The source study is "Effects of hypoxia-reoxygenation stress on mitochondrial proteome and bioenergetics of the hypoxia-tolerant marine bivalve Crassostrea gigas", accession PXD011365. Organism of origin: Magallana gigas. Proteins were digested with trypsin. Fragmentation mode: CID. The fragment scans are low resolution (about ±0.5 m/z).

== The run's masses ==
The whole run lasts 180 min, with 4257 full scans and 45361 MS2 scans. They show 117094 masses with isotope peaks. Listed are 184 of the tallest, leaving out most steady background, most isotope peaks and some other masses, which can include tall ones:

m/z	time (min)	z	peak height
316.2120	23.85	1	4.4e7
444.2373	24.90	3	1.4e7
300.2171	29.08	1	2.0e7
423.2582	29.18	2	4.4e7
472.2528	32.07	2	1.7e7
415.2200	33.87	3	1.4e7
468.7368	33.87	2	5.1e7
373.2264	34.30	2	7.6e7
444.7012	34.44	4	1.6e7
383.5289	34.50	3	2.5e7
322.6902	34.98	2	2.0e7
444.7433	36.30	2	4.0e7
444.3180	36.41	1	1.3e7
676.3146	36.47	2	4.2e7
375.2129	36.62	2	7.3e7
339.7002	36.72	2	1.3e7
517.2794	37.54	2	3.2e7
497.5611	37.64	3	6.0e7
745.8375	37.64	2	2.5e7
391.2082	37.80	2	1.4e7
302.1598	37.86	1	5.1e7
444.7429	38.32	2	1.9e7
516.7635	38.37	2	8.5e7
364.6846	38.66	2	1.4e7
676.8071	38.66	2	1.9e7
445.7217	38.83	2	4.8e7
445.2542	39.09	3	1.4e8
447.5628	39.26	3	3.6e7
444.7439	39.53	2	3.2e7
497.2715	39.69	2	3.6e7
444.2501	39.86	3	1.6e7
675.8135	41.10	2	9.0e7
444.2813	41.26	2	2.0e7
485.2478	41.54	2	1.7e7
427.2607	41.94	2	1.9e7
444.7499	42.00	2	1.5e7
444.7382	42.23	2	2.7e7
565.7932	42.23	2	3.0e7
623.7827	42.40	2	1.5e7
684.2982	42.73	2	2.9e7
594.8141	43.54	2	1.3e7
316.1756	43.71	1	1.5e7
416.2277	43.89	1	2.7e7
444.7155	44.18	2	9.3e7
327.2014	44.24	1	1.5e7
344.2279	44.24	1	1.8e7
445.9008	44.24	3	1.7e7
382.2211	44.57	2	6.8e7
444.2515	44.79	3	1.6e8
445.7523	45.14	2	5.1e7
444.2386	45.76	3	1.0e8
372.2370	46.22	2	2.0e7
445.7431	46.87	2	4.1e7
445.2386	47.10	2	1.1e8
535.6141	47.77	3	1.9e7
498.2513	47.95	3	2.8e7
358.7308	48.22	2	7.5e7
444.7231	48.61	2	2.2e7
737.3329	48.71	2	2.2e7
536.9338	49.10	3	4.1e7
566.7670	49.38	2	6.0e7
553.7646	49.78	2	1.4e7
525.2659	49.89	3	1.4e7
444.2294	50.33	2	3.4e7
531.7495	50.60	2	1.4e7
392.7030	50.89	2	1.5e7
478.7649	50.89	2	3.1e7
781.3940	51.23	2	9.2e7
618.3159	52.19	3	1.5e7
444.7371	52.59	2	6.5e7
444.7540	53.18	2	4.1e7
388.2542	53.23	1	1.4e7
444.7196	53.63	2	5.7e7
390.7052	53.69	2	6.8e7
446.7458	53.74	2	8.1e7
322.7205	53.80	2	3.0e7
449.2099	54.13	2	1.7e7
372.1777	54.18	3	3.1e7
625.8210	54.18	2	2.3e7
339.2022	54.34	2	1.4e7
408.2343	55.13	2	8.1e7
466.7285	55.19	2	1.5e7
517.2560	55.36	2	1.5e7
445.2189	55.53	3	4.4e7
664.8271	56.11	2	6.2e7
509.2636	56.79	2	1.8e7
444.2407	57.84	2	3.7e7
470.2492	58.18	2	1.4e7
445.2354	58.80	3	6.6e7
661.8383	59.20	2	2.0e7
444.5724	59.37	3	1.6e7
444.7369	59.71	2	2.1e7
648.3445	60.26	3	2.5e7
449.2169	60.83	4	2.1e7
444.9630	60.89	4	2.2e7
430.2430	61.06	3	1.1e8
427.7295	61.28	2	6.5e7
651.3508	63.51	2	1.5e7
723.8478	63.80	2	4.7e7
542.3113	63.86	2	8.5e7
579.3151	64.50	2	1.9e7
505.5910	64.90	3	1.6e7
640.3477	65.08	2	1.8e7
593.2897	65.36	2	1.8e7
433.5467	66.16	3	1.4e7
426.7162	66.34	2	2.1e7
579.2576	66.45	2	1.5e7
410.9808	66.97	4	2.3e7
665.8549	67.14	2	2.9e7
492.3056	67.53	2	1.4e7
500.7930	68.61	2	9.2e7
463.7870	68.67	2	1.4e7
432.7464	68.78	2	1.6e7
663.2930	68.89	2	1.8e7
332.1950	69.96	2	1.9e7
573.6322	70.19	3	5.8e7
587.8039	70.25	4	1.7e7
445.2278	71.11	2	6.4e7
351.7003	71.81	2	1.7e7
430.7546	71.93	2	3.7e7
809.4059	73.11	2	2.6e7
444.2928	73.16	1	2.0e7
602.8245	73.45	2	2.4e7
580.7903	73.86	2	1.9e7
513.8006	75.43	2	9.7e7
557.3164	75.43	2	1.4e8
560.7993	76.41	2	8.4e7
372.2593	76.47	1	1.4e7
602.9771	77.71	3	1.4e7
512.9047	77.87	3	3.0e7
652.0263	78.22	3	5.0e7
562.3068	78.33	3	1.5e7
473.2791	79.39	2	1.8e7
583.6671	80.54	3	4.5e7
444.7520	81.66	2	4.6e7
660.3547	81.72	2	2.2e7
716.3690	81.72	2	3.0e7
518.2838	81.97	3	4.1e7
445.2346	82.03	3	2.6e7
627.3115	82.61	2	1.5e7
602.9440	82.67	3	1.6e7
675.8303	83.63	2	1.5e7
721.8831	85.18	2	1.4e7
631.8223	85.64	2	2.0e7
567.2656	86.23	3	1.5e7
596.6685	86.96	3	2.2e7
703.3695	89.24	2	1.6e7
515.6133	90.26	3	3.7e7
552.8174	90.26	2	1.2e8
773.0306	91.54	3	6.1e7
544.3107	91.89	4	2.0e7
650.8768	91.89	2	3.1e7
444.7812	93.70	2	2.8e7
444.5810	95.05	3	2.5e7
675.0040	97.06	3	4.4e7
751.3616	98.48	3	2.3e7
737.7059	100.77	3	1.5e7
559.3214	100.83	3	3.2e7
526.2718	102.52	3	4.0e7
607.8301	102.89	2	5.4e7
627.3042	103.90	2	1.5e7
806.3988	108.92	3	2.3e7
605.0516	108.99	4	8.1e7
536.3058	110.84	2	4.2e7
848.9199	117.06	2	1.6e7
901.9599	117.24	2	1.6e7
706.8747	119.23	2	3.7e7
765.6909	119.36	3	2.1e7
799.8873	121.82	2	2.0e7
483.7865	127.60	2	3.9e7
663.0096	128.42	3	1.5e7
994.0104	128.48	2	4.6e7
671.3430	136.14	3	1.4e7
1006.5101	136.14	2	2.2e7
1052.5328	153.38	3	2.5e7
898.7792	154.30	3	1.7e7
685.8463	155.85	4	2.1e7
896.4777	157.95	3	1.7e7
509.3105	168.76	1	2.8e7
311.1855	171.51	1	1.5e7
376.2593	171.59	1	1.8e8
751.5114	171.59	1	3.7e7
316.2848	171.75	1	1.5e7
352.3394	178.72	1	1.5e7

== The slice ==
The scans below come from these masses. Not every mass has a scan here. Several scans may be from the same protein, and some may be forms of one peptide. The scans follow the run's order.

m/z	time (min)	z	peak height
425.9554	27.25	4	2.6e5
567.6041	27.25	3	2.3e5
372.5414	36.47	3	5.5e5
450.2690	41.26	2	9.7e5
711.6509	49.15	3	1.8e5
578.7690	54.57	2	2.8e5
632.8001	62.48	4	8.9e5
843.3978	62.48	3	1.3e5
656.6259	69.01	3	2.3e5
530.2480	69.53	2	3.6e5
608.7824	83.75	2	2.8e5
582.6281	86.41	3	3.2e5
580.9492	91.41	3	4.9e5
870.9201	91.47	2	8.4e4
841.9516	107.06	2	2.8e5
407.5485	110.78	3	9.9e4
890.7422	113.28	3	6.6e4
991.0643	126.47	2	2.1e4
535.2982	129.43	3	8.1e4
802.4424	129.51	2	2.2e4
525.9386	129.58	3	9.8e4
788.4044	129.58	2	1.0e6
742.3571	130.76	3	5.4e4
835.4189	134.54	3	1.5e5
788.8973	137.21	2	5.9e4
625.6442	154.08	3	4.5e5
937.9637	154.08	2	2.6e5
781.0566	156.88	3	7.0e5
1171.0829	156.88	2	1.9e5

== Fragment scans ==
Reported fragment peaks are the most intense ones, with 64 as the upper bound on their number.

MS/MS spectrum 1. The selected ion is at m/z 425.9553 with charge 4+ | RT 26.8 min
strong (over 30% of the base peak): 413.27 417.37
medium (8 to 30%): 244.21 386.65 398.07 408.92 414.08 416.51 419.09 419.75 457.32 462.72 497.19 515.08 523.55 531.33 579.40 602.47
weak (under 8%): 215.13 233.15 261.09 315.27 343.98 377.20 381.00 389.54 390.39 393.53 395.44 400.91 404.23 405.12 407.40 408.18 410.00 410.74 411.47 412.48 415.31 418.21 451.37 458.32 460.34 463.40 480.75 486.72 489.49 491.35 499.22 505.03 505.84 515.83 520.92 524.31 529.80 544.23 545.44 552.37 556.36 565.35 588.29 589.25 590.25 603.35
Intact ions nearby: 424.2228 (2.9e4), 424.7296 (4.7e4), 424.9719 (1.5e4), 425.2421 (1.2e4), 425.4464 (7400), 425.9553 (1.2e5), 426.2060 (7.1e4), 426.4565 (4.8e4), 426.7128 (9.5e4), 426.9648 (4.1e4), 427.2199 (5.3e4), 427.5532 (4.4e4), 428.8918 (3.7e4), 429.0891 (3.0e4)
What it could be:
#1 TDHIPHDVNQDNAPK [95%]
Interpreted peaks: 244.21 -> y(2) | 315.27 -> y(3) | 544.23 -> y(5) | 408.92 -> b(7)^2 | 579.40 -> b(10)^2 | 386.65 -> b(10)^3

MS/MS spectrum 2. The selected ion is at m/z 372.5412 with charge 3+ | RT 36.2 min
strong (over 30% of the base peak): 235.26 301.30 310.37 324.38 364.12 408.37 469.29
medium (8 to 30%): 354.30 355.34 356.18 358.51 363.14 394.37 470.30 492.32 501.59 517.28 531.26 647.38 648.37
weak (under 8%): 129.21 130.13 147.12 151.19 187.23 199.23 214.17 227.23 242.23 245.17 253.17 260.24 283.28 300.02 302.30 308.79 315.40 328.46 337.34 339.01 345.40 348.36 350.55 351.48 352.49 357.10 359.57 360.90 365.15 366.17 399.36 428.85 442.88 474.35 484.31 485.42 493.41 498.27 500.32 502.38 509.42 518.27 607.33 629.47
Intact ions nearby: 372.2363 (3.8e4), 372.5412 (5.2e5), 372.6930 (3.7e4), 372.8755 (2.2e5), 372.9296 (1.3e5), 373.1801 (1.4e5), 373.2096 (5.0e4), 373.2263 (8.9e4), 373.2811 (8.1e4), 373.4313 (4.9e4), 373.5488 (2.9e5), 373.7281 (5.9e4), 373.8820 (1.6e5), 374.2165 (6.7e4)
What it could be:
#1 IKEEFPAPGK [99%]
Interpreted peaks: 147.12 -> y(1) | 301.30 -> y(3) | 469.29 -> y(5) | 235.26 -> y(5)^2 | 501.59 -> y(9)^2 | 242.23 -> b(2) | 500.32 -> b(4) | 647.38 -> b(5) | 324.38 -> b(5)^2 | 408.37 -> b(7)^2 | 354.30 -> y(4)-18 or b(3)-17 | 470.30 -> y(5) 13C | 648.37 -> b(5) 13C

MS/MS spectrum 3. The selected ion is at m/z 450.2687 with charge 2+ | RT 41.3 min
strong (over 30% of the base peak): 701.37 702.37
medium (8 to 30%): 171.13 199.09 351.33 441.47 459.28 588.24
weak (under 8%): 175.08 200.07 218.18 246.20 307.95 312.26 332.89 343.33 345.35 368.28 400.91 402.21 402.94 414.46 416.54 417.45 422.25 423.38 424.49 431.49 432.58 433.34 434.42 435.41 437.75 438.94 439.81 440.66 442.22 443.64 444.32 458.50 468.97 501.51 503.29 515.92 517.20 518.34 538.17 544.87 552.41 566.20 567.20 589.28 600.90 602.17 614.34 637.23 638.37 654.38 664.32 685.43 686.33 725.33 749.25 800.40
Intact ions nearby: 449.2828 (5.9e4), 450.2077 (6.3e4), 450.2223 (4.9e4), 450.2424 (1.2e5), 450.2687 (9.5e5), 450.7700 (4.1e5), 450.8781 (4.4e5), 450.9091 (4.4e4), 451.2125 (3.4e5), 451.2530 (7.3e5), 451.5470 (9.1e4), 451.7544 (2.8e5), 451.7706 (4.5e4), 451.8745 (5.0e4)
What it could be:
#1 VVLENVAR [99%]
Interpreted peaks: 175.08 -> y(1) | 246.20 -> y(2) | 345.35 -> y(3) | 459.28 -> y(4) | 588.24 -> y(5) | 701.37 -> y(6) | 351.33 -> y(6)^2 | 199.09 -> b(2) | 312.26 -> b(3) | 654.38 -> b(6) | 171.13 -> a(2) | 441.47 -> parent-18^2 | 589.28 -> y(5) 13C | 702.37 -> y(6) 13C

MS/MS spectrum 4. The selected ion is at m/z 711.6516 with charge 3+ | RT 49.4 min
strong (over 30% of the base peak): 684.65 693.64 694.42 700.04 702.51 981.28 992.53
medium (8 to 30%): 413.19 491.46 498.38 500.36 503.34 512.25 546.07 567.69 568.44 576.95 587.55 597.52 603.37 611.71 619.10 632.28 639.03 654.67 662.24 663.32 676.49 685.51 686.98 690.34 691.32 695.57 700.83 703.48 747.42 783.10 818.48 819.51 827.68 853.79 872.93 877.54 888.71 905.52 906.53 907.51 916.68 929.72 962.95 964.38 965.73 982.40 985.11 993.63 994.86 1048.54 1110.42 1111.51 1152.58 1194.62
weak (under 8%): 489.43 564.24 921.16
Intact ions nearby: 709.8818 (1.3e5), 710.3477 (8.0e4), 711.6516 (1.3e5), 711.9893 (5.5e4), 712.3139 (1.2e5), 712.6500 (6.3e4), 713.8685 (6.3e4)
What it could be:
#1 DSVQQHNTLESM[+15.9949]DELNEK [99%]
Interpreted peaks: 503.34 -> y(4) | 632.28 -> y(5) | 747.42 -> y(6) | 981.28 -> y(8) | 1110.42 -> y(9) | 916.68 -> y(15)^2 | 512.25 -> b(9)^2 | 1152.58 -> b(10) | 576.95 -> b(10)^2 | 693.64 -> b(12)^2 | 964.38 -> y(8)-17 | 921.16 -> b(16)-17^2 | 982.40 -> y(8) 13C | 1111.51 -> y(9) 13C

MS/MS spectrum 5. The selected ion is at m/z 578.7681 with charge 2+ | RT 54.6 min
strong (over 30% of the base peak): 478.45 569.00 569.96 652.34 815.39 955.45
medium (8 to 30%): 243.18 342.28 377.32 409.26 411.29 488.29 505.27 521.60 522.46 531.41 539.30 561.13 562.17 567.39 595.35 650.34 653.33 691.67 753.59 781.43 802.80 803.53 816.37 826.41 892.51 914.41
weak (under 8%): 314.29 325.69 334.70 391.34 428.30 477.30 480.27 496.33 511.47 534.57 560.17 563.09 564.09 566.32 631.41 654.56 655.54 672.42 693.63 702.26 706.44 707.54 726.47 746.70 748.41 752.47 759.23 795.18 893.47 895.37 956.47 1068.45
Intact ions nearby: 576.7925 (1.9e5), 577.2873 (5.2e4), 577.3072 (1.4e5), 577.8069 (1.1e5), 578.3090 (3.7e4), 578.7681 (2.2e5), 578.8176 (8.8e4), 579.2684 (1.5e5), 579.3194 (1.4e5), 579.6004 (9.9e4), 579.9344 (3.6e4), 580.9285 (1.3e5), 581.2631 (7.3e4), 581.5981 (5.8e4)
What it could be:
#1 GGQVYGDAFSR [90%]
Interpreted peaks: 409.26 -> y(3) | 480.27 -> y(4) | 595.35 -> y(5) | 652.34 -> y(6) | 815.39 -> y(7) | 914.41 -> y(8) | 243.18 -> b(3) | 342.28 -> b(4) | 505.27 -> b(5) | 748.41 -> b(8) | 895.37 -> b(9) | 488.29 -> b(5)-17 | 314.29 -> a(4) | 477.30 -> a(5) | 569.96 -> parent-18^2 | 653.33 -> y(6) 13C | 816.37 -> y(7) 13C

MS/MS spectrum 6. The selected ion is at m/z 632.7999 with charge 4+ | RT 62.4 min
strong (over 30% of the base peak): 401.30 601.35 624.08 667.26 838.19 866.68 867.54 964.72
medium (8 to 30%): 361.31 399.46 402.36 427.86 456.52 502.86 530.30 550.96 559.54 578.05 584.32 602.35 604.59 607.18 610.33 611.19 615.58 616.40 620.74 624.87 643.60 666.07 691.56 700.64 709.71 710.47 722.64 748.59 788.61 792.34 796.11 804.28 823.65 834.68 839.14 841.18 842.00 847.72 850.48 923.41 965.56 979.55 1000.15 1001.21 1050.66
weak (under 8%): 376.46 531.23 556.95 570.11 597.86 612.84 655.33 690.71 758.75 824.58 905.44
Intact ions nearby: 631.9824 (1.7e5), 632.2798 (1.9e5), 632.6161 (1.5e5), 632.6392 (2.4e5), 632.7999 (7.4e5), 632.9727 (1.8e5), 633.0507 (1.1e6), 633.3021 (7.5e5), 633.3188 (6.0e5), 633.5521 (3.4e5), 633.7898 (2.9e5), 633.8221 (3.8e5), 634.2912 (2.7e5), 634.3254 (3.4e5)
What it could be:
#1 AASTLREDC[+57.0215]EFHSAVGPVAEPER [99%]
Interpreted peaks: 401.30 -> y(3) | 530.30 -> y(4) | 601.35 -> y(5) | 399.46 -> y(7)^2 | 788.61 -> b(14)^2 | 838.19 -> b(15)^2 | 866.68 -> b(16)^2 | 964.72 -> b(18)^2 | 1000.15 -> b(19)^2 | 667.26 -> b(19)^3 | 584.32 -> y(5)-17 | 402.36 -> y(3) 13C | 531.23 -> y(4) 13C | 602.35 -> y(5) 13C

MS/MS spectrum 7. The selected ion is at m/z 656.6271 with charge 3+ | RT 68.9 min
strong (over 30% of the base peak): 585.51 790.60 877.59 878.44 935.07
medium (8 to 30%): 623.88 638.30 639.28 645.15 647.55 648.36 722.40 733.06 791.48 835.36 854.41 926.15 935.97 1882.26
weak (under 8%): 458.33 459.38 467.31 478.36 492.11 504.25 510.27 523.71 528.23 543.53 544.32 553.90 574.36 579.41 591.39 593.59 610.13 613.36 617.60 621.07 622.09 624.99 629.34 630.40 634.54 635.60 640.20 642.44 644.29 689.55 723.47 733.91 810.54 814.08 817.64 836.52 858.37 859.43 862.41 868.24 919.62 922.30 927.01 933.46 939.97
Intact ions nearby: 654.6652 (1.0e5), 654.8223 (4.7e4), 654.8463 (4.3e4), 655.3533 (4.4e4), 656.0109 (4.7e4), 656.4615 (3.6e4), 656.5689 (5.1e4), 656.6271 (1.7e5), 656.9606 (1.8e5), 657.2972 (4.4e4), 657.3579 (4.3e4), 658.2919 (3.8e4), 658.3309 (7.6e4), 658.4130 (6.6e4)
What it could be:
#1 VDC[+71.0371]DSESDIASQYHISK [90%]
Interpreted peaks: 647.55 -> y(5) | 862.41 -> y(7) | 933.46 -> y(8) | 523.71 -> y(9)^2 | 689.55 -> y(12)^2 | 733.06 -> y(13)^2 | 790.60 -> y(14)^2 | 877.59 -> y(15)^2 | 585.51 -> y(15)^3 | 935.07 -> y(16)^2 | 623.88 -> y(16)^3 | 504.25 -> b(4) | 591.39 -> b(5) | 922.30 -> b(8) | 553.90 -> b(10)^2 | 629.34 -> y(5)-18 | 630.40 -> y(5)-17 | 458.33 -> y(8)-18^2 | 926.15 -> y(16)-18^2 | 648.36 -> y(5) 13C

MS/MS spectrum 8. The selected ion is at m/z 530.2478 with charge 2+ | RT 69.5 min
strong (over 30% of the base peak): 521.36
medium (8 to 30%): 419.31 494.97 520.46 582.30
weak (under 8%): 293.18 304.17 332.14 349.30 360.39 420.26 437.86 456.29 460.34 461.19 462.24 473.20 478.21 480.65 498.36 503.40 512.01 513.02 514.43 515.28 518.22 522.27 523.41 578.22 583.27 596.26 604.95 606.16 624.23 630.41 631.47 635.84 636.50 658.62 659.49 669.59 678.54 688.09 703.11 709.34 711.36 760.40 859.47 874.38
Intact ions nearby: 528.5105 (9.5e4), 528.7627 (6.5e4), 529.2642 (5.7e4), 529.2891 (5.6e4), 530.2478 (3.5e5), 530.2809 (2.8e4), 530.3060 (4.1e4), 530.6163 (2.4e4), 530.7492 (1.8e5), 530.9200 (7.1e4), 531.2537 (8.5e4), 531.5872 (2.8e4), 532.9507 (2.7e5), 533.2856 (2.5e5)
What it could be:
#1 QGYEYPFR [98%]
Interpreted peaks: 419.31 -> y(3) | 582.30 -> y(4) | 711.36 -> y(5) | 332.14 -> b(3)-17 | 461.19 -> b(4)-17 | 624.23 -> b(5)-17 | 521.36 -> parent-18^2 | 420.26 -> y(3) 13C | 462.24 -> b(4)-17 13C | 583.27 -> y(4) 13C

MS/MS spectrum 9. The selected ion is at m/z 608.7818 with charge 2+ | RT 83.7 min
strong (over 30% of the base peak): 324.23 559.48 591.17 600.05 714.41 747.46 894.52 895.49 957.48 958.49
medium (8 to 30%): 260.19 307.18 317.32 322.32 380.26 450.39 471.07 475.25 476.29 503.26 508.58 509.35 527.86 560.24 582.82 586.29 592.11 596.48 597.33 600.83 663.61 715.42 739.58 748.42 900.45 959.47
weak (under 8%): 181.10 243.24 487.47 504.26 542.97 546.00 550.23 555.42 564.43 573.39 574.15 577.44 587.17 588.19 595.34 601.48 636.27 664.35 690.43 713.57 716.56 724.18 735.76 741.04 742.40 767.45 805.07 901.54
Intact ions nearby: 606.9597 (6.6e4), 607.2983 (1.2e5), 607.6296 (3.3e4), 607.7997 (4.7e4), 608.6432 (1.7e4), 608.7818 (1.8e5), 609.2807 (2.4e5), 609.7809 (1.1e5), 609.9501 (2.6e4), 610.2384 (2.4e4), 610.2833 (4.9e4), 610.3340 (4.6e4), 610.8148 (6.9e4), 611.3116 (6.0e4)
What it could be:
#1 VC[+57.0215]GWTYQFR [99%]
Interpreted peaks: 322.32 -> y(2) | 450.39 -> y(3) | 307.18 -> y(4)^2 | 714.41 -> y(5) | 900.45 -> y(6) | 957.48 -> y(7) | 559.48 -> y(8)^2 | 260.19 -> b(2) | 317.32 -> b(3) | 503.26 -> b(4) | 767.45 -> b(6) | 595.34 -> y(4)-18 | 586.29 -> b(5)-18 | 475.25 -> a(4) | 600.05 -> parent-18^2 | 504.26 -> b(4) 13C | 715.42 -> y(5) 13C | 901.54 -> y(6) 13C | 958.49 -> y(7) 13C

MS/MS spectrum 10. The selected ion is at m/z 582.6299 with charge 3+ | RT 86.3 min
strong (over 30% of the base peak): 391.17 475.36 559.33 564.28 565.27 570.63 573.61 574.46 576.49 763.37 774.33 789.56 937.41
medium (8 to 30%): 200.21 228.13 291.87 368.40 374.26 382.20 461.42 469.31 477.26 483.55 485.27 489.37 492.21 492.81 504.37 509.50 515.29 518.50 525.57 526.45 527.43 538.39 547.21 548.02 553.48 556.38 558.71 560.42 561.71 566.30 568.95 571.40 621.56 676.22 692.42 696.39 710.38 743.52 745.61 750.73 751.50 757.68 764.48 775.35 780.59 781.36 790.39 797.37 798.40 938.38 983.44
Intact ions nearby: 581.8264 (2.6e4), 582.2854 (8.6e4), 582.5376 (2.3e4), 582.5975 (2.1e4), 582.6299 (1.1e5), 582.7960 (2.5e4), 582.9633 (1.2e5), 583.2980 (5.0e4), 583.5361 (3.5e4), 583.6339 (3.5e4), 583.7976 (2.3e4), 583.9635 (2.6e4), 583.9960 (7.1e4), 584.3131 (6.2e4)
What it could be:
#1 APSVTHGIWSQPYFR [99%]
Interpreted peaks: 485.27 -> y(3) | 291.87 -> y(4)^2 | 710.38 -> y(5) | 797.37 -> y(6) | 983.44 -> y(7) | 492.21 -> y(7)^2 | 696.39 -> y(11)^2 | 789.56 -> y(13)^2 | 559.33 -> y(14)^3 | 763.37 -> b(8) | 382.20 -> b(8)^2 | 475.36 -> b(9)^2 | 564.28 -> y(4)-18 | 692.42 -> y(5)-18 | 228.13 -> a(3) | 565.27 -> y(4)-17 or a(6) | 764.48 -> b(8) 13C | 798.40 -> y(6) 13C

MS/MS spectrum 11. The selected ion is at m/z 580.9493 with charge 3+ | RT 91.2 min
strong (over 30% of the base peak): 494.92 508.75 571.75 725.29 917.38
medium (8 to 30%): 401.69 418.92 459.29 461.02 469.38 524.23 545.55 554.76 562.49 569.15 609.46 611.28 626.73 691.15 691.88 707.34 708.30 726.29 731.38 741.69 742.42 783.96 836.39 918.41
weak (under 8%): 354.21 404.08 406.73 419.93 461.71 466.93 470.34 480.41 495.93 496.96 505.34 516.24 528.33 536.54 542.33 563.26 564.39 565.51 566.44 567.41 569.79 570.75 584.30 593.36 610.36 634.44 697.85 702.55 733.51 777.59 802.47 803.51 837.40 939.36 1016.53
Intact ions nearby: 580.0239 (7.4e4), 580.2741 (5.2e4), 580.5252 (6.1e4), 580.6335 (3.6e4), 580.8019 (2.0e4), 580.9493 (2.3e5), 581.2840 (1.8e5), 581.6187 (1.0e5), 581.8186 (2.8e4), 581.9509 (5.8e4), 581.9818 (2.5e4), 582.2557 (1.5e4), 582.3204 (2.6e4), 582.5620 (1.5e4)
What it could be:
#1 HIIGYFADVNSDAYR [99%]
Interpreted peaks: 524.23 -> y(4) | 611.28 -> y(5) | 725.29 -> y(6) | 939.36 -> y(8) | 584.30 -> b(5) | 731.38 -> b(6) | 401.69 -> b(7)^2 | 917.38 -> b(8) | 459.29 -> b(8)^2 | 1016.53 -> b(9) | 508.75 -> b(9)^2 | 609.46 -> b(11)^2 | 783.96 -> b(14)^2 | 707.34 -> y(6)-18 | 726.29 -> y(6) 13C | 918.41 -> b(8) 13C

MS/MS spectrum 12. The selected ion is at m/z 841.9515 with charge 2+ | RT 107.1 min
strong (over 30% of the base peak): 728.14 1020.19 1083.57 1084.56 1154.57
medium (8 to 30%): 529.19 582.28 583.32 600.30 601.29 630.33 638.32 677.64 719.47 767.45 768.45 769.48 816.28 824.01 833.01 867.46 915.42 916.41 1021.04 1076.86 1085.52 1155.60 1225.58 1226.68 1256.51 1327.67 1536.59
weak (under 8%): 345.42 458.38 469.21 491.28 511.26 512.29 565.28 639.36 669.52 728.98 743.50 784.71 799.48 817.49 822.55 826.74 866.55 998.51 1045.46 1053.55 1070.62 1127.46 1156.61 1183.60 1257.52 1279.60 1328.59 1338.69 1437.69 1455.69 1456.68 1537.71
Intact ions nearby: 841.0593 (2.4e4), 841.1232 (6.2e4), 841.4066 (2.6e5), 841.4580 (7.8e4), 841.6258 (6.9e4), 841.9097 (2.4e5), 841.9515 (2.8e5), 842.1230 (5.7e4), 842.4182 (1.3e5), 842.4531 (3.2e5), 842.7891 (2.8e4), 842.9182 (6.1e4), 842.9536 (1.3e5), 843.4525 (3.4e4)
What it could be:
#1 DLTQAAPNELGDIVVK [99%]
Interpreted peaks: 458.38 -> y(4) | 630.33 -> y(6) | 743.50 -> y(7) | 1083.57 -> y(10) | 1154.57 -> y(11) | 1225.58 -> y(12) | 677.64 -> y(13)^2 | 728.14 -> y(14)^2 | 529.19 -> b(5) | 600.30 -> b(6) | 1053.55 -> b(10) | 1338.69 -> b(13) | 1536.59 -> b(15) | 511.26 -> b(5)-18 | 512.29 -> b(5)-17 | 582.28 -> b(6)-18 | 833.01 -> parent-18^2 | 601.29 -> b(6) 13C | 1084.56 -> y(10) 13C | 1155.60 -> y(11) 13C | 1226.68 -> y(12) 13C | 1537.71 -> b(15) 13C

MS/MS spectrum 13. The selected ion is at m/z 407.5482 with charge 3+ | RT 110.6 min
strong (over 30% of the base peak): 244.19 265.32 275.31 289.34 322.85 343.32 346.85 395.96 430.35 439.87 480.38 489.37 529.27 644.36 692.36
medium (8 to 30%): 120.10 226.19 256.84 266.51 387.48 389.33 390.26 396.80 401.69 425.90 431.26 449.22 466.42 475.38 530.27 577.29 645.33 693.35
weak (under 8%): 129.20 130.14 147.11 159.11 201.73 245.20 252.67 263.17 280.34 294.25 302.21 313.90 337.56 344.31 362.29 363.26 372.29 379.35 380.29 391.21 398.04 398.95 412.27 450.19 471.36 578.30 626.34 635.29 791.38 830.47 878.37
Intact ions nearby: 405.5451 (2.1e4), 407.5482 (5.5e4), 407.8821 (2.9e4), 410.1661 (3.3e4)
What it could be:
#1 DKSVFDWVPK [99%]
Interpreted peaks: 147.11 -> y(1) | 343.32 -> y(3) | 529.27 -> y(4) | 265.32 -> y(4)^2 | 644.36 -> y(5) | 322.85 -> y(5)^2 | 791.38 -> y(6) | 430.35 -> b(4) | 577.29 -> b(5) | 289.34 -> b(5)^2 | 692.36 -> b(6) | 346.85 -> b(6)^2 | 878.37 -> b(7) | 439.87 -> b(7)^2 | 129.20 -> y(1)-18 | 130.14 -> y(1)-17 | 626.34 -> y(5)-18 | 387.48 -> y(6)-18^2 | 412.27 -> b(4)-18 | 226.19 -> b(2)-18 or y(2)-18 | 244.19 -> y(2) or b(2) | 480.38 -> b(8)-18^2 or y(8)-18^2 | 489.37 -> b(8)^2 or y(8)^2 | 401.69 -> parent-18^3 | 120.10 -> immonium F | 159.11 -> immonium W | 431.26 -> b(4) 13C | 530.27 -> y(4) 13C | 578.30 -> b(5) 13C | 645.33 -> y(5) 13C | 693.35 -> b(6) 13C

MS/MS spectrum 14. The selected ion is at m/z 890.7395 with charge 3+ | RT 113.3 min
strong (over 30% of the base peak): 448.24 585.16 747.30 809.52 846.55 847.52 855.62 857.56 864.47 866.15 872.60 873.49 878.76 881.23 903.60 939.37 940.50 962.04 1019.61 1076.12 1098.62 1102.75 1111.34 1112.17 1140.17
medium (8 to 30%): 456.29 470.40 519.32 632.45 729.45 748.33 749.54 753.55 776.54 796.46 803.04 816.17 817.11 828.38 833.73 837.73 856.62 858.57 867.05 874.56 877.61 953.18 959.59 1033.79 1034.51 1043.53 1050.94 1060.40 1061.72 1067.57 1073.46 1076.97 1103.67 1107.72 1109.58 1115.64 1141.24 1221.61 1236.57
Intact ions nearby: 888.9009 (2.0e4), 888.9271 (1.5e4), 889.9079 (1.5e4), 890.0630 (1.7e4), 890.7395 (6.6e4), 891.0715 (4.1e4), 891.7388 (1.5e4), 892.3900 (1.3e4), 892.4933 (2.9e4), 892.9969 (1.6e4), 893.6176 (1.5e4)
What it could be:
#1 VENIEGSQDTC[+57.0215]SGTMTLVDLAGSER via the M+1 peak [99%]
Interpreted peaks: 448.24 -> y(4) | 519.32 -> y(5) | 632.45 -> y(6) | 747.30 -> y(7) | 846.55 -> y(8) | 959.59 -> y(9) | 1060.40 -> y(10) | 1107.72 -> y(21)^2 | 456.29 -> b(4) | 585.16 -> b(5) | 729.45 -> b(7) | 857.56 -> b(8) | 1073.46 -> b(10) | 962.04 -> b(18)^2 | 1019.61 -> b(19)^2 | 1076.12 -> b(20)^2 | 1111.34 -> b(21)^2 | 1140.17 -> b(22)^2 | 828.38 -> y(8)-18 | 796.46 -> b(15)-18^2 | 903.60 -> b(17)-18^2 | 953.18 -> b(18)-18^2 | 1102.75 -> b(21)-18^2 | 748.33 -> y(7) 13C | 847.52 -> y(8) 13C

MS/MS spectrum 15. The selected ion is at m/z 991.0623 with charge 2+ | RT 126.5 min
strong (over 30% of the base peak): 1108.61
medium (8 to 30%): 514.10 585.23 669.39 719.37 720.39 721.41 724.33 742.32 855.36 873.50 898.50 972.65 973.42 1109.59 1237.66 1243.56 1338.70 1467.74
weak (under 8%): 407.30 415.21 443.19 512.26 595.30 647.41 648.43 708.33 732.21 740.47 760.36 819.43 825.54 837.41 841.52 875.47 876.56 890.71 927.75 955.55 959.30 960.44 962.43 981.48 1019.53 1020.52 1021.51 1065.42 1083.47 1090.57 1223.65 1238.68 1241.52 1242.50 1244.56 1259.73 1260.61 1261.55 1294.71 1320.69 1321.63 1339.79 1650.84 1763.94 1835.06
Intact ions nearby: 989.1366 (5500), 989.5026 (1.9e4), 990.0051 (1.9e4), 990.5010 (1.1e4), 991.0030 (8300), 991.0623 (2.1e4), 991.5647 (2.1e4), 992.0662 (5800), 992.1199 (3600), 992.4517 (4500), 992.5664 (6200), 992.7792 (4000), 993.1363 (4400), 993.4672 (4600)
What it could be:
#1 ISISLETEPLGTAGPLALAK [99%]
Interpreted peaks: 669.39 -> y(7) | 740.47 -> y(8) | 841.52 -> y(9) | 898.50 -> y(10) | 1108.61 -> y(12) | 1237.66 -> y(13) | 1338.70 -> y(14) | 1467.74 -> y(15) | 514.10 -> b(5) | 873.50 -> b(8) | 1083.47 -> b(10) | 1241.52 -> b(12) | 1835.06 -> b(19) | 595.30 -> y(6)-17 | 1090.57 -> y(12)-18 | 1320.69 -> y(14)-18 | 855.36 -> b(8)-18 | 1223.65 -> b(12)-18 | 1294.71 -> b(13)-18 | 1109.59 -> y(12) 13C | 1238.68 -> y(13) 13C | 1339.79 -> y(14) 13C

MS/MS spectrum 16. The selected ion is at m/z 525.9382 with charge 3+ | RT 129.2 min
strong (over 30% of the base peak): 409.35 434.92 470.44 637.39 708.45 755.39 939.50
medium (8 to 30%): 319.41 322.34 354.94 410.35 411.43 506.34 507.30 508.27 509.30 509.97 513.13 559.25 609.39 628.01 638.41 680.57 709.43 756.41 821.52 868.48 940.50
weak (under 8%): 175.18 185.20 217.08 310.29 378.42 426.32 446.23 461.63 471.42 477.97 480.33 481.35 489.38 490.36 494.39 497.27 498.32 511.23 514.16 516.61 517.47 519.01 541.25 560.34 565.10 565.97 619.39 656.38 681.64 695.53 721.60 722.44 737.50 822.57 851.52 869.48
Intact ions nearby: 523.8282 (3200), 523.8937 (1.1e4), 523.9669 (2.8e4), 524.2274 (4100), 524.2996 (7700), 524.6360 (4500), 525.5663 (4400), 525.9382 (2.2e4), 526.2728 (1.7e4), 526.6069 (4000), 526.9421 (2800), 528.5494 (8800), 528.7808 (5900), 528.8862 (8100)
What it could be:
#1 SENDLPVLAIDSFR [99%]
Interpreted peaks: 175.18 -> y(1) | 322.34 -> y(2) | 409.35 -> y(3) | 637.39 -> y(5) | 319.41 -> y(5)^2 | 708.45 -> y(6) | 354.94 -> y(6)^2 | 821.52 -> y(7) | 411.43 -> y(7)^2 | 680.57 -> y(12)^2 | 217.08 -> b(2) | 446.23 -> b(4) | 559.25 -> b(5) | 656.38 -> b(6) | 755.39 -> b(7) | 868.48 -> b(8) | 434.92 -> b(8)^2 | 939.50 -> b(9) | 470.44 -> b(9)^2 | 628.01 -> b(12)^2 | 506.34 -> y(4)-18 | 507.30 -> y(4)-17 | 541.25 -> b(5)-18 | 410.35 -> y(3) 13C | 560.34 -> b(5) 13C | 638.41 -> y(5) 13C | 709.43 -> y(6) 13C | 756.41 -> b(7) 13C | 822.57 -> y(7) 13C | 869.48 -> b(8) 13C | 940.50 -> b(9) 13C

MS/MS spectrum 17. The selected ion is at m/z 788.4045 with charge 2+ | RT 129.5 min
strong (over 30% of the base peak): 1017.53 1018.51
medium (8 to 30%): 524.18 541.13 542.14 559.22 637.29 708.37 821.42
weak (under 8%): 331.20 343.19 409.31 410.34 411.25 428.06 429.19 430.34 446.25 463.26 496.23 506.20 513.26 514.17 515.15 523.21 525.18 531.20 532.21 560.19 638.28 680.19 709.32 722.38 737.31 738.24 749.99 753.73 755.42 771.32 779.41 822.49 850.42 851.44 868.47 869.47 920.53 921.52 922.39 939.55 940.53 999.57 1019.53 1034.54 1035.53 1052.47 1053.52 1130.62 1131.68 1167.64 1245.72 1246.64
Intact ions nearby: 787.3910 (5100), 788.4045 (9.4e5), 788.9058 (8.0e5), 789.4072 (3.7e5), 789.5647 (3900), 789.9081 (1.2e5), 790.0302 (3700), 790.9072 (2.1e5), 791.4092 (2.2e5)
Same neutral mass as scan 16, at another charge and at about the same time. Recurring here: that scan's b(5), b(7), b(8), b(9), y(3), y(5), y(6) and y(7).
What it could be:
#1 SENDLPVLAIDSFR [99%]
Interpreted peaks: 409.31 -> y(3) | 524.18 -> y(4) | 637.29 -> y(5) | 708.37 -> y(6) | 821.42 -> y(7) | 920.53 -> y(8) | 1017.53 -> y(9) | 1130.62 -> y(10) | 1245.72 -> y(11) | 446.25 -> b(4) | 559.22 -> b(5) | 755.42 -> b(7) | 868.47 -> b(8) | 939.55 -> b(9) | 1052.47 -> b(10) | 1167.64 -> b(11) | 428.06 -> b(4)-18 | 541.13 -> b(5)-18 | 737.31 -> b(7)-18 | 850.42 -> b(8)-18 | 851.44 -> b(8)-17 | 921.52 -> b(9)-18 | 1034.54 -> b(10)-18 | 531.20 -> a(5) | 779.41 -> parent-18^2 | 525.18 -> y(4) 13C | 560.19 -> b(5) 13C | 709.32 -> y(6) 13C | 822.49 -> y(7) 13C | 869.47 -> b(8) 13C | 940.53 -> b(9) 13C | 1018.51 -> y(9) 13C | 1053.52 -> b(10) 13C | 1246.64 -> y(11) 13C

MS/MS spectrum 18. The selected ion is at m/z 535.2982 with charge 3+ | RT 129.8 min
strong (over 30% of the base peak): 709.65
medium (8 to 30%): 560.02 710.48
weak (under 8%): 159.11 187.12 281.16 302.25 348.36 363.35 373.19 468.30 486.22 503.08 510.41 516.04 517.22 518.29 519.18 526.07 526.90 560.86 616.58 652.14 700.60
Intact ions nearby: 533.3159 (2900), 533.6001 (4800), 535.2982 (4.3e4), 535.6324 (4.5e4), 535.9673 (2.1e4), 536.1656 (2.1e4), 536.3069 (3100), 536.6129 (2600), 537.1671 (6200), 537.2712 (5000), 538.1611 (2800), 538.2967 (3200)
What it could be:
#1 SVDALVQFVKDQVR [90%]
Interpreted peaks: 517.22 -> y(4) | 510.41 -> y(8)^2 | 560.02 -> y(9)^2 | 616.58 -> y(10)^2 | 652.14 -> y(11)^2 | 709.65 -> y(12)^2 | 187.12 -> b(2) | 373.19 -> b(4) | 486.22 -> b(5) | 159.11 -> a(2)

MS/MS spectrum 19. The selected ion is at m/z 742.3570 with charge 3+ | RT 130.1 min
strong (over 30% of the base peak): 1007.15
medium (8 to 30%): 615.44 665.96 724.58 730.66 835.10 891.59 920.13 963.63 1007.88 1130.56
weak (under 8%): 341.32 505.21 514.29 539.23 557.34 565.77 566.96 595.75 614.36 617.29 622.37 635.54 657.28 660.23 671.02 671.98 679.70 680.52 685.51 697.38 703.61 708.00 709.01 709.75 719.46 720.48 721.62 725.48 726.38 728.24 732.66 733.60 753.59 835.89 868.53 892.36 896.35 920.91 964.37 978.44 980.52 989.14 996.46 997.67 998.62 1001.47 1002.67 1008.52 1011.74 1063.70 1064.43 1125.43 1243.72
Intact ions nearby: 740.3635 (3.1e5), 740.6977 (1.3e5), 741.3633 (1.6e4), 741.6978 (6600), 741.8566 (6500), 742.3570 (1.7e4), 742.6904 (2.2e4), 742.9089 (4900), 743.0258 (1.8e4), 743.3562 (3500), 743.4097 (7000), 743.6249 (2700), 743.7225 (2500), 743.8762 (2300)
What it could be:
#1 VLSSGIYFEPHVFEDWDGK [99%]
Interpreted peaks: 505.21 -> y(4) | 896.35 -> y(7) | 615.44 -> y(10)^2 | 679.70 -> y(11)^2 | 753.59 -> y(12)^2 | 835.10 -> y(13)^2 | 891.59 -> y(14)^2 | 920.13 -> y(15)^2 | 963.63 -> y(16)^2 | 1007.15 -> y(17)^2 | 1063.70 -> y(18)^2 | 557.34 -> b(6) | 720.48 -> b(7) | 996.46 -> b(9) | 1011.74 -> b(17)^2 | 721.62 -> b(7) 13C

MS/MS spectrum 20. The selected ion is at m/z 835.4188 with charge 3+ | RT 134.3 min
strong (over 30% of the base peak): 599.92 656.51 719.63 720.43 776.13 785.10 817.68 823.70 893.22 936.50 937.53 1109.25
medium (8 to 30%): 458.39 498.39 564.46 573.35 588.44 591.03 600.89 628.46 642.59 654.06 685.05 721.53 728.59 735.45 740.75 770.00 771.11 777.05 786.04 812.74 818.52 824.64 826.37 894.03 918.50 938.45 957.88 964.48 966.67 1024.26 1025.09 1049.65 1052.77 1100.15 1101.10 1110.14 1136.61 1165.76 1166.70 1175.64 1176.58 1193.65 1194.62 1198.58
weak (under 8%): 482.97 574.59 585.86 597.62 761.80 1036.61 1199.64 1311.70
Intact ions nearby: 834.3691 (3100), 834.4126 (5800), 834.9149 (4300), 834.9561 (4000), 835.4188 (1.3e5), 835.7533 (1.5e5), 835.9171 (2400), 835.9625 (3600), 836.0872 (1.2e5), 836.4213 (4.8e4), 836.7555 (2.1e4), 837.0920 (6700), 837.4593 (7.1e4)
What it could be:
#1 APQTSHQDVAYIGSLTDFDGLLR [99%]
Interpreted peaks: 458.39 -> y(4) | 573.35 -> y(5) | 720.43 -> y(6) | 936.50 -> y(8) | 1049.65 -> y(9) | 1136.61 -> y(10) | 1193.65 -> y(11) | 597.62 -> y(11)^2 | 654.06 -> y(12)^2 | 735.45 -> y(13)^2 | 771.11 -> y(14)^2 | 964.48 -> b(9) | 482.97 -> b(9)^2 | 1198.58 -> b(11) | 599.92 -> b(11)^2 | 1311.70 -> b(12) | 656.51 -> b(12)^2 | 685.05 -> b(13)^2 | 728.59 -> b(14)^2 | 785.10 -> b(15)^2 | 893.22 -> b(17)^2 | 966.67 -> b(18)^2 | 1024.26 -> b(19)^2 | 1052.77 -> b(20)^2 | 1109.25 -> b(21)^2 | 1165.76 -> b(22)^2 | 918.50 -> y(8)-18 | 1175.64 -> y(11)-18 | 588.44 -> y(11)-18^2 | 761.80 -> y(14)-18^2 | 591.03 -> b(11)-18^2 | 776.13 -> b(15)-18^2 | 1100.15 -> b(21)-18^2 | 721.53 -> y(6) 13C | 937.53 -> y(8) 13C | 1176.58 -> y(11)-18 13C | 1199.64 -> b(11) 13C

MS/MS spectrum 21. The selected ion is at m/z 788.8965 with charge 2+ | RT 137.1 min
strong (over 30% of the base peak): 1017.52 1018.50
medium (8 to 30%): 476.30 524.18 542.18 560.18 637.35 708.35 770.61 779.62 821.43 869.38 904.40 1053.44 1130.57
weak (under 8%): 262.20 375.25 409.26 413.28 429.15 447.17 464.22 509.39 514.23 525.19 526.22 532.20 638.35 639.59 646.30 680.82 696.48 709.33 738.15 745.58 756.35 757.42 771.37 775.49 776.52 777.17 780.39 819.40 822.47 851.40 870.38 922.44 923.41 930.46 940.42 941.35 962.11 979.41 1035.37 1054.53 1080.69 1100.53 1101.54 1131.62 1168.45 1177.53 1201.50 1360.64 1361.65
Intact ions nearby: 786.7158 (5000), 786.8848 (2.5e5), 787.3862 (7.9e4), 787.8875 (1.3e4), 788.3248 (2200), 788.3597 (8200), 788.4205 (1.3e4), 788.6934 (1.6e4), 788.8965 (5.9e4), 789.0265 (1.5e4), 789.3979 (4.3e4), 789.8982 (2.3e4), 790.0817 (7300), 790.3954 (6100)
Compared with scan 17, this peptide measures about 0.98 Da heavier. The peaks in common include scan 17's y(3), y(4), y(5), y(6), y(7), y(9) and y(10).
What it could be:
#1 SEN[+0.9840]DLPVLAIDSFR [95%]
Interpreted peaks: 409.26 -> y(3) | 524.18 -> y(4) | 637.35 -> y(5) | 708.35 -> y(6) | 821.43 -> y(7) | 1017.52 -> y(9) | 509.39 -> y(9)^2 | 1130.57 -> y(10) | 1360.64 -> y(12) | 680.82 -> y(12)^2 | 447.17 -> b(4) | 560.18 -> b(5) | 756.35 -> b(7) | 869.38 -> b(8) | 940.42 -> b(9) | 1053.44 -> b(10) | 1168.45 -> b(11) | 429.15 -> b(4)-18 | 542.18 -> b(5)-18 | 851.40 -> b(8)-18 | 922.44 -> b(9)-18 | 532.20 -> a(5) | 779.62 -> parent-18^2 | 525.19 -> y(4) 13C | 638.35 -> y(5) 13C | 709.33 -> y(6) 13C | 757.42 -> b(7) 13C | 822.47 -> y(7) 13C | 870.38 -> b(8) 13C | 941.35 -> b(9) 13C | 1018.50 -> y(9) 13C | 1054.53 -> b(10) 13C | 1131.62 -> y(10) 13C | 1361.65 -> y(12) 13C

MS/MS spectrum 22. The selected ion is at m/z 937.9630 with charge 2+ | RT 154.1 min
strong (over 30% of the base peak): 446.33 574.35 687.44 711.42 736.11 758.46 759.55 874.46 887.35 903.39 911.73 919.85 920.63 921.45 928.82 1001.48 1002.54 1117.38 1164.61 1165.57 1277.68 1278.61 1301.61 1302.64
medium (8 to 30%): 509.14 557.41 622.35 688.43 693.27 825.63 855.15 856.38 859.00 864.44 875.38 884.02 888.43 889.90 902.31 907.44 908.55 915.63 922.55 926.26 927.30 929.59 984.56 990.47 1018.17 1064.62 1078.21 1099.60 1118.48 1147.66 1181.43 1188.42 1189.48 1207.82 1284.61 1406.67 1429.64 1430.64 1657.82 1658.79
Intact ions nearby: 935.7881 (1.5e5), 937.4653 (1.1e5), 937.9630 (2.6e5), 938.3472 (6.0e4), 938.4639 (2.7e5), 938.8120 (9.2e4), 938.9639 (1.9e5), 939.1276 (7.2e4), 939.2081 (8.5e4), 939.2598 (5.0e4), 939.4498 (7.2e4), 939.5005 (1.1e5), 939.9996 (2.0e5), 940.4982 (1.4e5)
What it could be:
#1 ASYFELYNEAIQDLAK [99%]
Interpreted peaks: 446.33 -> y(4) | 574.35 -> y(5) | 687.44 -> y(6) | 758.46 -> y(7) | 887.35 -> y(8) | 1001.48 -> y(9) | 1164.61 -> y(10) | 1277.68 -> y(11) | 1406.67 -> y(12) | 859.00 -> y(14)^2 | 711.42 -> b(6) | 874.46 -> b(7) | 1117.38 -> b(9) | 1188.42 -> b(10) | 1301.61 -> b(11) | 1429.64 -> b(12) | 1657.82 -> b(14) | 557.41 -> y(5)-17 | 984.56 -> y(9)-17 | 1147.66 -> y(10)-17 | 693.27 -> b(6)-18 | 856.38 -> b(7)-18 | 1284.61 -> b(11)-17 | 928.82 -> parent-18^2 | 688.43 -> y(6) 13C | 759.55 -> y(7) 13C | 875.38 -> b(7) 13C | 888.43 -> y(8) 13C | 1002.54 -> y(9) 13C | 1118.48 -> b(9) 13C | 1165.57 -> y(10) 13C | 1189.48 -> b(10) 13C | 1278.61 -> y(11) 13C | 1302.64 -> b(11) 13C | 1430.64 -> b(12) 13C | 1658.79 -> b(14) 13C

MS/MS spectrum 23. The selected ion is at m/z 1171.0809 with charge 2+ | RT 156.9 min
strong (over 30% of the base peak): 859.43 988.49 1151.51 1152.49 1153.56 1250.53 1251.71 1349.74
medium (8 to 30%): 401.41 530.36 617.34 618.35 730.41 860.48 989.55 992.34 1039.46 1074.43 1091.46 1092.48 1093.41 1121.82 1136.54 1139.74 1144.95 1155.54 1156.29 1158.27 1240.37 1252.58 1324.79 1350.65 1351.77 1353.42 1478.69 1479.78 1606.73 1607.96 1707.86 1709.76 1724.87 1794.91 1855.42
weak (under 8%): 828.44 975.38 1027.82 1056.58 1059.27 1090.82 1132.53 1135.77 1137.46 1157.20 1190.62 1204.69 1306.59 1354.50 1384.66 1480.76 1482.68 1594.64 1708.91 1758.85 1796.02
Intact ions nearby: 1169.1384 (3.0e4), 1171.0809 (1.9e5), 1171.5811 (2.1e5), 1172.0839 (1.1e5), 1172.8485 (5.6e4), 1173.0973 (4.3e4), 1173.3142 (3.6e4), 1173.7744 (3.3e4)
What it could be:
#1 VFDANSTQEVVYEEISELIR [99%]
Interpreted peaks: 401.41 -> y(3) | 530.36 -> y(4) | 617.34 -> y(5) | 730.41 -> y(6) | 859.43 -> y(7) | 988.49 -> y(8) | 1151.51 -> y(9) | 1250.53 -> y(10) | 1349.74 -> y(11) | 1478.69 -> y(12) | 1606.73 -> y(13) | 1707.86 -> y(14) | 1794.91 -> y(15) | 1121.82 -> y(19)^2 | 992.34 -> b(9) | 1091.46 -> b(10) | 1190.62 -> b(11) | 1482.68 -> b(13) | 1724.87 -> b(15) | 975.38 -> b(9)-17 | 1074.43 -> b(10)-17 | 1594.64 -> b(14)-17 | 618.35 -> y(5) 13C | 860.48 -> y(7) 13C | 989.55 -> y(8) 13C | 1092.48 -> b(10) 13C | 1152.49 -> y(9) 13C | 1251.71 -> y(10) 13C | 1350.65 -> y(11) 13C | 1479.78 -> y(12) 13C | 1708.91 -> y(14) 13C | 1796.02 -> y(15) 13C

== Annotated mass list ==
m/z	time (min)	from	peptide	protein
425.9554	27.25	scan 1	TDHIPHDVNQDNAPK	Thioredoxin domain-containing protein (A0A8W8KVI2)
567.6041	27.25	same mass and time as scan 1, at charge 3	TDHIPHDVNQDNAPK	Thioredoxin domain-containing protein (A0A8W8KVI2)
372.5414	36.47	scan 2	IKEEFPAPGK	Thioredoxin domain-containing protein (A0A8W8KVI2)
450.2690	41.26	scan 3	VVLENVAR	Kinesin-like protein (A0A8W8J8Y6)
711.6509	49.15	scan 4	DSVQQHNTLESM[+15.9949]DELNEK	Thioredoxin domain-containing protein (A0A8W8KVI2)
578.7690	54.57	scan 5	GGQVYGDAFSR	Acyl-CoA synthetase short-chain family member 3, mitochondrial (A0A8W8N0W1)
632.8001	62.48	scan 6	AASTLREDC[+57.0215]EFHSAVGPVAEPER	Thioredoxin domain-containing protein (A0A8W8KVI2)
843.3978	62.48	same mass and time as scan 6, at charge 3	AASTLREDC[+57.0215]EFHSAVGPVAEPER	Thioredoxin domain-containing protein (A0A8W8KVI2)
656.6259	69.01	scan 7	VDC[+71.0371]DSESDIASQYHISK	Thioredoxin domain-containing protein (A0A8W8KVI2)
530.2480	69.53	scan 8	QGYEYPFR	GPR158/179 extracellular domain-containing protein (A0A8W8KKY4)
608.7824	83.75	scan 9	VC[+57.0215]GWTYQFR	Kinesin-like protein (A0A8W8J8Y6)
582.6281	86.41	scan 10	APSVTHGIWSQPYFR	GPR158/179 extracellular domain-containing protein (A0A8W8KKY4)
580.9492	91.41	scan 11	HIIGYFADVNSDAYR	Thioredoxin domain-containing protein (A0A8W8KVI2)
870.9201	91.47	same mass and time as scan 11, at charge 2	HIIGYFADVNSDAYR	Thioredoxin domain-containing protein (A0A8W8KVI2)
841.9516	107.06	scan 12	DLTQAAPNELGDIVVK	Acyl-CoA synthetase short-chain family member 3, mitochondrial (A0A8W8N0W1)
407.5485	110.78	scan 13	DKSVFDWVPK	GPR158/179 extracellular domain-containing protein (A0A8W8KKY4)
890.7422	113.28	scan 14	VENIEGSQDTC[+57.0215]SGTMTLVDLAGSER via the M+1 peak	Kinesin-like protein (A0A8W8J8Y6)
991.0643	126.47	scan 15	ISISLETEPLGTAGPLALAK	mannose-1-phosphate guanylyltransferase (A0A8W8LLS0)
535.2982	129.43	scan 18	SVDALVQFVKDQVR	Thioredoxin domain-containing protein (A0A8W8KVI2)
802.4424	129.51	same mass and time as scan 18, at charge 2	SVDALVQFVKDQVR	Thioredoxin domain-containing protein (A0A8W8KVI2)
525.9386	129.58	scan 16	SENDLPVLAIDSFR	Thioredoxin domain-containing protein (A0A8W8KVI2)
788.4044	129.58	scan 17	SENDLPVLAIDSFR	Thioredoxin domain-containing protein (A0A8W8KVI2)
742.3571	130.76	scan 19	VLSSGIYFEPHVFEDWDGK	GPR158/179 extracellular domain-containing protein (A0A8W8KKY4)
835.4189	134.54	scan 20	APQTSHQDVAYIGSLTDFDGLLR	Thioredoxin domain-containing protein (A0A8W8KVI2)
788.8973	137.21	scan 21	SEN[+0.9840]DLPVLAIDSFR	Thioredoxin domain-containing protein (A0A8W8KVI2)
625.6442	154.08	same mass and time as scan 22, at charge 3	ASYFELYNEAIQDLAK	Kinesin-like protein (A0A8W8J8Y6)
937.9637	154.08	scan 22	ASYFELYNEAIQDLAK	Kinesin-like protein (A0A8W8J8Y6)
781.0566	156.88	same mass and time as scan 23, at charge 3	VFDANSTQEVVYEEISELIR	Kinesin-like protein (A0A8W8J8Y6)
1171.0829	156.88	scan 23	VFDANSTQEVVYEEISELIR	Kinesin-like protein (A0A8W8J8Y6)

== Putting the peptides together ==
- Scans 1, 2, 4, 6, 7, 11, 16, 17, 18, 20 and 21: 9 peptides of Thioredoxin domain-containing protein (A0A8W8KVI2, Magallana gigas). These scans cover residues 75-84, 90-106, 128-159, 162-176, 181-203, 213-235, 314-327 and 388-402 of its 429 residues.
- Scans 3, 9, 14, 22 and 23: 5 peptides of Kinesin-like protein (A0A8W8J8Y6, Magallana gigas). These scans cover residues 363-382, 438-462, 534-558 and 644-651 of its 654 residues.
- Scans 5 and 12: 2 peptides of Acyl-CoA synthetase short-chain family member 3, mitochondrial (A0A8W8N0W1, Magallana gigas). These scans cover residues 41-51 and 474-489 of its 679 residues.
- Scans 8, 10, 13 and 19: 4 peptides of GPR158/179 extracellular domain-containing protein (A0A8W8KKY4, Magallana gigas). These scans cover residues 23-32, 608-626, 704-718 and 806-813 of its 872 residues.